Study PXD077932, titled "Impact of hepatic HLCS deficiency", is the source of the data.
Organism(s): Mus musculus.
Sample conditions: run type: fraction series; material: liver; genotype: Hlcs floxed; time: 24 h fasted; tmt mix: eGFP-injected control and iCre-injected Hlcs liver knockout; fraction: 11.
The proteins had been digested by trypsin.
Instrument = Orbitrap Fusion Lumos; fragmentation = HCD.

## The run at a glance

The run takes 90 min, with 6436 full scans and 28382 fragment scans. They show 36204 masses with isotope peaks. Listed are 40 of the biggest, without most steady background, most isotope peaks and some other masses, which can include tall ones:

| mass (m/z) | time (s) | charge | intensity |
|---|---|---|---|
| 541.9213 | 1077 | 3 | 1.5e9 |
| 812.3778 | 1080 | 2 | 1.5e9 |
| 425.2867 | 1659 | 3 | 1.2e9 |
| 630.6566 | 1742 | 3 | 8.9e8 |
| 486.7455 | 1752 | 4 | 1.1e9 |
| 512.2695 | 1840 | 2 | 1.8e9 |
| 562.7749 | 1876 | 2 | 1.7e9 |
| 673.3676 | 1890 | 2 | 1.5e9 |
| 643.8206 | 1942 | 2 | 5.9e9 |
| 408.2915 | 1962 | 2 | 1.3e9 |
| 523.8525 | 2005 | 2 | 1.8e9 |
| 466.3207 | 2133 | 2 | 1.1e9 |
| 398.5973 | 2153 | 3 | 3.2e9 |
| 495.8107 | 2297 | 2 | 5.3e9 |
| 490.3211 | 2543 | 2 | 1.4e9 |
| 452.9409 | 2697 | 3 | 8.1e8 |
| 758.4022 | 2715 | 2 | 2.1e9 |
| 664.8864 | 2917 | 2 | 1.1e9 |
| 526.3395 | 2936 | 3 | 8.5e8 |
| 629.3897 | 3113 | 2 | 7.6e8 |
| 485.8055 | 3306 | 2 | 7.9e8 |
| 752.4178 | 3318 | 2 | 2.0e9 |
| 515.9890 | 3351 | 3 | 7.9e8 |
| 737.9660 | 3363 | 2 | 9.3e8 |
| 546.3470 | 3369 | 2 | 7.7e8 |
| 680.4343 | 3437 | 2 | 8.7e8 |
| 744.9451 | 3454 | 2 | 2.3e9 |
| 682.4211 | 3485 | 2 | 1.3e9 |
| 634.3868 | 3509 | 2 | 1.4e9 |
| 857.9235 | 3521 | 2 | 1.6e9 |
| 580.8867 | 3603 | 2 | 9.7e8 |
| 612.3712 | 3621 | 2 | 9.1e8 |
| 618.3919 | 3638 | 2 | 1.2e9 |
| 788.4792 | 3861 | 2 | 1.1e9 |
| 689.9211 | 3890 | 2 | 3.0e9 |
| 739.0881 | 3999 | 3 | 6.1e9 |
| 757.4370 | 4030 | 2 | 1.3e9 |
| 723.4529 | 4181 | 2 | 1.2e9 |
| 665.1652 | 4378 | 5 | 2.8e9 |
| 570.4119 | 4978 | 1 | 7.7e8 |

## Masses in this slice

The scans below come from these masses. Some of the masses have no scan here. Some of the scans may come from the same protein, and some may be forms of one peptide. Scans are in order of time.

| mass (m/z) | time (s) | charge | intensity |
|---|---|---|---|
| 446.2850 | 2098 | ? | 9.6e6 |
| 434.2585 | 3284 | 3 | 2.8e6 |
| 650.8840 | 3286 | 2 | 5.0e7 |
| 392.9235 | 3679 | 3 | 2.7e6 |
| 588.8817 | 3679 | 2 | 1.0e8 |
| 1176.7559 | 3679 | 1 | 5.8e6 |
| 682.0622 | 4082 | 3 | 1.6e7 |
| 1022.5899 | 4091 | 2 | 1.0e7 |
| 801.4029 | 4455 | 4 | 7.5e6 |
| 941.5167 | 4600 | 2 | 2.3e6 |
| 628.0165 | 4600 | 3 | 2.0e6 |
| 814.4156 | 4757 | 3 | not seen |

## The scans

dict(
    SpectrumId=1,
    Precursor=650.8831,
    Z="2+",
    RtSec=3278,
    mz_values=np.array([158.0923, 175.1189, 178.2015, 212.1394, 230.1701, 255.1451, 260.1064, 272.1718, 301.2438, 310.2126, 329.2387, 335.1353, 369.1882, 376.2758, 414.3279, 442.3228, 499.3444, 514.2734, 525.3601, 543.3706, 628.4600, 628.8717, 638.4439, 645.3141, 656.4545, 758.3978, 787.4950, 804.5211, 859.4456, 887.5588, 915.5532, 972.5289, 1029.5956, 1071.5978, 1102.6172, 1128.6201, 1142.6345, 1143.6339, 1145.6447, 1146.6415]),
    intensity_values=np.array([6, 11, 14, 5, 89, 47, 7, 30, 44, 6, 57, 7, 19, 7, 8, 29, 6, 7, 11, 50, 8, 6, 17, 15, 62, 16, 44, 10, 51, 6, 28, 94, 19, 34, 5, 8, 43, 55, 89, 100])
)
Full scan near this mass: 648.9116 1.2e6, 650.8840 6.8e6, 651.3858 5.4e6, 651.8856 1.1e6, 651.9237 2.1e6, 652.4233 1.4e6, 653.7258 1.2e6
Rank 1: [TMT6plex]-VITIMQNPR
Certainty: confident, 99%
Protein: Small ribosomal subunit protein uS13 (Rps18, P62270)
Identified fragments: y8 972.5289, cleaved tag 230.1701, b4 656.4545, b1 329.2387, y7 859.4456, b3 543.3706, y2-NH3 255.1451, b5 787.4950, a1 301.2438, y2 272.1718, b2 442.3228, b6 915.5532, b7 1029.5956, y3-NH3 369.1882, b4-H2O 638.4439, y6 758.3978, y5 645.3141, y1 175.1189, b3-H2O 525.3601, a4 628.4600, a2 414.3279, internal-MQ 260.1064, y4 514.2734, y1-NH3 158.0923, a6 887.5588

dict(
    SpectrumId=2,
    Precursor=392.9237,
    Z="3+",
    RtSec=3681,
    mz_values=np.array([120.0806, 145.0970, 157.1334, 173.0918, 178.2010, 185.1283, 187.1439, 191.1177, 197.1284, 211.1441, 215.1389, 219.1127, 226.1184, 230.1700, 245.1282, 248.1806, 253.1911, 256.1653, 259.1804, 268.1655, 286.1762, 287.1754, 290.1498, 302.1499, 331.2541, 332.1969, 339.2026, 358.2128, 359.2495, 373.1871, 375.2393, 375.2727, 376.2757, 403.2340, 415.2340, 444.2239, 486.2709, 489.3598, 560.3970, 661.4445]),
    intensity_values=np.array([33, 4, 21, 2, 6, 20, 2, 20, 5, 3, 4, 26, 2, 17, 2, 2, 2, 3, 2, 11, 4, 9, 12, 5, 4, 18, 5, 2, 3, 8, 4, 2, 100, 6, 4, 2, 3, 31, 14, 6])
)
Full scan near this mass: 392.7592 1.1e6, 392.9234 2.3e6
Rank 1: IAFAITAIK[TMT6plex]
Certainty: confident, 99%
Protein: Small ribosomal subunit protein uS13 (Rps18, P62270)
Identified fragments: y1 376.2757, imm F 120.0806, y2 489.3598, internal-AF 219.1127, a2 157.1334, internal-AF-CO 191.1177, b2 185.1283, b3 332.1969, cleaved tag 230.1700, y3 560.3970, internal-AFA 290.1498, internal-AIT-H2O 268.1655, b4 403.2340, y4 661.4445, internal-IT-H2O 197.1284, a4 375.2393, internal-TA-CO 145.0970, internal-AIT 286.1762, internal-IT 215.1389, y1-NH3 359.2495, internal-TA 173.0918, internal-IT-CO 187.1439

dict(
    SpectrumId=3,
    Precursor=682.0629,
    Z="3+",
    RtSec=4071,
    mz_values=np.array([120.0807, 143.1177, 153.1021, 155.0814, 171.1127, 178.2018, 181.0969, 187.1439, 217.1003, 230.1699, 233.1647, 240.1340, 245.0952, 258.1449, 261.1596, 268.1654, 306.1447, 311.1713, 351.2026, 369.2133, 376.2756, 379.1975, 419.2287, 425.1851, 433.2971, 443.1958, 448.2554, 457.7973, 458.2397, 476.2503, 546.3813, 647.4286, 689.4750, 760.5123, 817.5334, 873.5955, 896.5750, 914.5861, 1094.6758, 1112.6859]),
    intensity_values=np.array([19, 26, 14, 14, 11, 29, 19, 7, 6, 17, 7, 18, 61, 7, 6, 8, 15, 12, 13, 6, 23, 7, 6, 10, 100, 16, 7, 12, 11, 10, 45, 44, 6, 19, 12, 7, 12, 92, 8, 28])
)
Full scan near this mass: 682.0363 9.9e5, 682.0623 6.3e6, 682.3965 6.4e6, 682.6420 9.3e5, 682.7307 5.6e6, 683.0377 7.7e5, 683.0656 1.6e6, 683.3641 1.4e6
Rank 1: GISAFLVPM[Oxidation]PTPGLTLGK[TMT6plex]
Certainty: fairly confident, 95%
Protein: Short-chain specific acyl-CoA dehydrogenase, mitochondrial (Acads, Q07417)
Identified fragments: y2 433.2971, y7 914.5861, internal-PM[Oxidation] 245.0952, y3 546.3813, y4 647.4286, y9 1112.6859, a2 143.1177, y1 376.2756, y5 760.5123, imm F 120.0807, b3-H2O 240.1340, cleaved tag 230.1699, internal-PM[Oxidation]PT 443.1958, internal-SAF 306.1447, b2-H2O 153.1021, internal-PG 155.0814, y6 817.5334, y7²⁺ 457.7973, b4-H2O 311.1713, y7-H2O 896.5750, b2 171.1127, b5-H2O 458.2397, b5 476.2503, internal-PGL 268.1654, y9-H2O 1094.6758, a5 448.2554, b3 258.1449, internal-FL-CO 233.1647, internal-FL 261.1596, internal-TPGL 369.2133, internal-ISAF 419.2287, internal-PM[Oxidation]-CO 217.1003

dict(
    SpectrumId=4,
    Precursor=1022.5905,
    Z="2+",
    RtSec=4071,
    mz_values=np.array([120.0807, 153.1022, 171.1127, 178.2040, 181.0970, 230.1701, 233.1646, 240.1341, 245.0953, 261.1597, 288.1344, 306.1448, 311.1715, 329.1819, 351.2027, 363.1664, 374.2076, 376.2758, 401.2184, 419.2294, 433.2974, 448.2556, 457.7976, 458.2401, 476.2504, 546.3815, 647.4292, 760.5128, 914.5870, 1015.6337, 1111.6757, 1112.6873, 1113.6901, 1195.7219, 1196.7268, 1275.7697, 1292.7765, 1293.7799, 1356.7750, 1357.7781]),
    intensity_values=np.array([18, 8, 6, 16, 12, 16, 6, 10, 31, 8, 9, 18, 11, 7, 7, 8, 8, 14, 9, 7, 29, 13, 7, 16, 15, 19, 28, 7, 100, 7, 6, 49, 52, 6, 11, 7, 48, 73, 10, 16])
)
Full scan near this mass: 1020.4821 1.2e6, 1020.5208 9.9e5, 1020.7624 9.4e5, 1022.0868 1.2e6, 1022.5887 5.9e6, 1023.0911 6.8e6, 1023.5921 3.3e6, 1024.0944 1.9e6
Same neutral mass as scan 3, in a different charge state and at about the same time. Recurring here: that scan's b5, y1, y2, y3, y4, y5, y7 and y9.
Rank 1: GISAFLVPM[Oxidation]PTPGLTLGK[TMT6plex]
Certainty: fairly confident, 95%
Protein: Short-chain specific acyl-CoA dehydrogenase, mitochondrial (Acads, Q07417)
Identified fragments: y7 914.5870, y11-CH4SO 13C 1293.7799, y9 13C 1113.6901, y9 1112.6873, y11-CH4SO 1292.7765, internal-PM[Oxidation] 245.0953, y2 433.2974, y4 647.4292, y3 546.3815, imm F 120.0807, internal-SAF 306.1448, b5-H2O 458.2401, cleaved tag 230.1701, b5 476.2504, y1 376.2758, a5 448.2556, b4-H2O 311.1715, b3-H2O 240.1341, y11 1356.7750, internal-SAF-H2O 288.1344, b2-H2O 153.1022, internal-FL 261.1597, internal-ISAF 419.2294, b4 329.1819, y8 1015.6337, y5 760.5128, y10-CH4SO 1195.7219, internal-FL-CO 233.1646, b2 171.1127

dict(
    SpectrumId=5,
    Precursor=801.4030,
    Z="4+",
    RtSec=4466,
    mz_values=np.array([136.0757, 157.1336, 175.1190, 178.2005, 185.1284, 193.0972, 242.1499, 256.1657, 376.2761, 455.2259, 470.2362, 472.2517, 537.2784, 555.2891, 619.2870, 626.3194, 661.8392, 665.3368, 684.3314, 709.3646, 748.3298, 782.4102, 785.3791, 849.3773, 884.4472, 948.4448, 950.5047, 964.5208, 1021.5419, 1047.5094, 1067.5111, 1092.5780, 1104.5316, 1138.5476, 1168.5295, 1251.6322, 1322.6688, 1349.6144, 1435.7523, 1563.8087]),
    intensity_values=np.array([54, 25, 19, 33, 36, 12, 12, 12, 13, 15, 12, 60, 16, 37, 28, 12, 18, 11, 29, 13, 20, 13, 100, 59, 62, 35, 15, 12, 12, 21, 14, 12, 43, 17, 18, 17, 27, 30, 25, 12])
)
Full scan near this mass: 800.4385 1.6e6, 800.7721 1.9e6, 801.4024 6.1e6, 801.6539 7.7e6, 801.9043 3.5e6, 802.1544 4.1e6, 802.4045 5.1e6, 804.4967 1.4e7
Rank 1: LAASEAATAISHQAIQILGGMGYVTEM[Oxidation]PAER
Certainty: fairly confident, 90%
Protein: Short-chain specific acyl-CoA dehydrogenase, mitochondrial (Acads, Q07417)
Identified fragments: y7-CH4SO 785.3791, y8-CH4SO 884.4472, y4 472.2517, y7 849.3773, imm Y 136.0757, y10-CH4SO 1104.5316, y5-CH4SO 555.2891, b2 185.1284, y8 948.4448, y13-CH4SO 1349.6144, y6-CH4SO 684.3314, y5 619.2870, b14 1322.6688, b15 1435.7523, a2 157.1336, y9-CH4SO 1047.5094, y6 748.3298, y1 175.1190, b14²⁺ 661.8392, y10 1168.5295, b13 1251.6322, y4-NH3 455.2259, b16²⁺ 782.4102, b13²⁺ 626.3194, internal-IQ 242.1499, b16 1563.8087, b3 256.1657

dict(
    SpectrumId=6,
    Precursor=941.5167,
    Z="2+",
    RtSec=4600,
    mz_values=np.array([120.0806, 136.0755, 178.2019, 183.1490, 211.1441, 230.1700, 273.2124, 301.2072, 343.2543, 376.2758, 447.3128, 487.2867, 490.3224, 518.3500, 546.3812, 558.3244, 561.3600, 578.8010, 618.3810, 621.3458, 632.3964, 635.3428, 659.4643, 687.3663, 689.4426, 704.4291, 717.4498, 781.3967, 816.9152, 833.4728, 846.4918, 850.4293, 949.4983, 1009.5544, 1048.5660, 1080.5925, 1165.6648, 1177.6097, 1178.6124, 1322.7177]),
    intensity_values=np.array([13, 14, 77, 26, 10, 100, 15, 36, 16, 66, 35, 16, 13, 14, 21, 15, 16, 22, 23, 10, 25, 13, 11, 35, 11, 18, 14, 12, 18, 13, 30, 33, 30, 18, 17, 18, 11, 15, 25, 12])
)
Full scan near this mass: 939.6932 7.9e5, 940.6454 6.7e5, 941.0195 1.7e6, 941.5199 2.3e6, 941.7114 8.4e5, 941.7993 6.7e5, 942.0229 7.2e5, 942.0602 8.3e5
Rank 1: [TMT6plex]-AWAEYVVEWAAK[TMT6plex] as its M+1 isotope
Certainty: confident, 99%
Protein: Small integral membrane protein 15 (Smim15, Q3UTD9)
Identified fragments: cleaved tag 230.1700, y1 376.2758, b1 301.2072, y2 447.3128, b4 687.3663, b5 850.4293, b6 949.4983, b8 13C 1178.6124, y4 704.4291, b7 1048.5660, b2 487.2867, a1 273.2124, b3 558.3244, b8 1177.6097, imm Y 136.0755, y3 518.3500, y5 833.4728

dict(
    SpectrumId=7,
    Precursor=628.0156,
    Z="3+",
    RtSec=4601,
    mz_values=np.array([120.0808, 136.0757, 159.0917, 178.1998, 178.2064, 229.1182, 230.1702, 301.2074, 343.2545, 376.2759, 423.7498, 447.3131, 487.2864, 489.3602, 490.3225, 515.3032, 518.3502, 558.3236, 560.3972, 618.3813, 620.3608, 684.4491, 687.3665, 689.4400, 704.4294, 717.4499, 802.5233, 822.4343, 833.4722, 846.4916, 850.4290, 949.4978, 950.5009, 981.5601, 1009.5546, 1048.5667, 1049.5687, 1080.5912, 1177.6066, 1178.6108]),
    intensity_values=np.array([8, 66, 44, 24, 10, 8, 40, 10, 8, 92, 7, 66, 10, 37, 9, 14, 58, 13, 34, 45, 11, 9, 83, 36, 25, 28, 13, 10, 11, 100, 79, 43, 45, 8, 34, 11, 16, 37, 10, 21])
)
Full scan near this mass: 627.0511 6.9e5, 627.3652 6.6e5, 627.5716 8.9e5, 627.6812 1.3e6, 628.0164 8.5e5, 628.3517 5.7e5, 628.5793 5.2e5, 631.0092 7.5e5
Rank 1: [TMT6plex]-AWAEYVVEWAAK[TMT6plex] as its M+1 isotope
Certainty: confident, 99%
Protein: Small integral membrane protein 15 (Smim15, Q3UTD9)
Identified fragments: y1 376.2759, b4 687.3665, b5 850.4290, y2 447.3131, imm Y 136.0757, y3 518.3502, b6 13C 950.5009, imm W 159.0917, b6 949.4978, cleaved tag 230.1702, y4 704.4294, b8 13C 1178.6108, b7 13C 1049.5687, b3 558.3236, b7 1048.5667, y5 833.4722, b2 487.2864, a5 822.4343, b8 1177.6066, b1 301.2074, internal-VE 229.1182

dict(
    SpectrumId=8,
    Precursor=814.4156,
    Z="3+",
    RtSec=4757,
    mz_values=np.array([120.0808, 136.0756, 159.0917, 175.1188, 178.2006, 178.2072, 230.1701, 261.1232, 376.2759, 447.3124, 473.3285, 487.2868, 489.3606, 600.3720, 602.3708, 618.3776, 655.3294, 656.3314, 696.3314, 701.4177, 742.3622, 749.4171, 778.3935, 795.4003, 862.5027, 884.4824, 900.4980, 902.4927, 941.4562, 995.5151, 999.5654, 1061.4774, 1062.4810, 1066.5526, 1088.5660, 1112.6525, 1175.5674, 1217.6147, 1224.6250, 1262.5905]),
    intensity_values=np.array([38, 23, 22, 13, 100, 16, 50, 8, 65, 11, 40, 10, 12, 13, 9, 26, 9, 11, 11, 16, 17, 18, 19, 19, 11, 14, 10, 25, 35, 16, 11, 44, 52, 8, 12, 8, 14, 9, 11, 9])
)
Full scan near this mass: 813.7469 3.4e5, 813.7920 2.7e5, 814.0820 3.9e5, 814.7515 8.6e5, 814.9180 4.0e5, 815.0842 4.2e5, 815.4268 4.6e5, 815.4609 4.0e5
Rank 1: [TMT6plex]-AWITNSWEASATVVFASTDR
Certainty: confident, 99%
Protein: Short-chain specific acyl-CoA dehydrogenase, mitochondrial (Acads, Q07417)
Identified fragments: cleaved tag 230.1701, imm F 120.0808, b6 902.4927, imm W 159.0917, y7 795.4003, y9 995.5151, b4 701.4177, b6-H2O 884.4824, b3 600.3720, y1 175.1188, b7 1088.5660, y6 696.3314, y12 1224.6250, b2 487.2868, b8 1217.6147, y10 1066.5526
Probable second peptide in the scan: [TMT6plex]-YFDSFGDLSSASAIMGNAK[TMT6plex] (3+, m/z 813.75): y1 376.2759, y2 447.3124, y4 618.3776, b3 655.3294, b4 742.3622, y5 749.4171, y6 862.5027, b7 1061.4774

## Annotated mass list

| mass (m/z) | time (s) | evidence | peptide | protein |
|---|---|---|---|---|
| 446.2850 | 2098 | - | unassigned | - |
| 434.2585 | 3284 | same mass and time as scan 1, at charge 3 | [TMT6plex]-VITIMQNPR | Rps18 |
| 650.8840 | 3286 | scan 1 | [TMT6plex]-VITIMQNPR | Rps18 |
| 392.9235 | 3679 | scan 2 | IAFAITAIK[TMT6plex] | Rps18 |
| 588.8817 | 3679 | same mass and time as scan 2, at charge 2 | IAFAITAIK[TMT6plex] | Rps18 |
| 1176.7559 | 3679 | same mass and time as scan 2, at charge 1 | IAFAITAIK[TMT6plex] | Rps18 |
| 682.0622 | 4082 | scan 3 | GISAFLVPM[Oxidation]PTPGLTLGK[TMT6plex] | Acads |
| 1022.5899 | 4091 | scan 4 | GISAFLVPM[Oxidation]PTPGLTLGK[TMT6plex] | Acads |
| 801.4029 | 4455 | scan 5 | LAASEAATAISHQAIQILGGMGYVTEM[Oxidation]PAER | Acads |
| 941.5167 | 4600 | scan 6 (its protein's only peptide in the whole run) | [TMT6plex]-AWAEYVVEWAAK[TMT6plex] as its M+1 isotope | Smim15 (rests on one peptide) |
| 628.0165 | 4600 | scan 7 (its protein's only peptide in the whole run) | [TMT6plex]-AWAEYVVEWAAK[TMT6plex] as its M+1 isotope | Smim15 (rests on one peptide) |
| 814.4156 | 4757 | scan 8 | [TMT6plex]-AWITNSWEASATVVFASTDR | Acads |

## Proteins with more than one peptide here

- Scans 1 and 2: 2 peptides of Small ribosomal subunit protein uS13 (Rps18, P62270). These scans cover residues 26-34 and 67-75 of its 152 residues.
- Scans 3, 4, 5 and 8: 3 peptides of Short-chain specific acyl-CoA dehydrogenase, mitochondrial (Acads, Q07417). These scans cover residues 184-203, 209-226 and 350-380 of its 412 residues.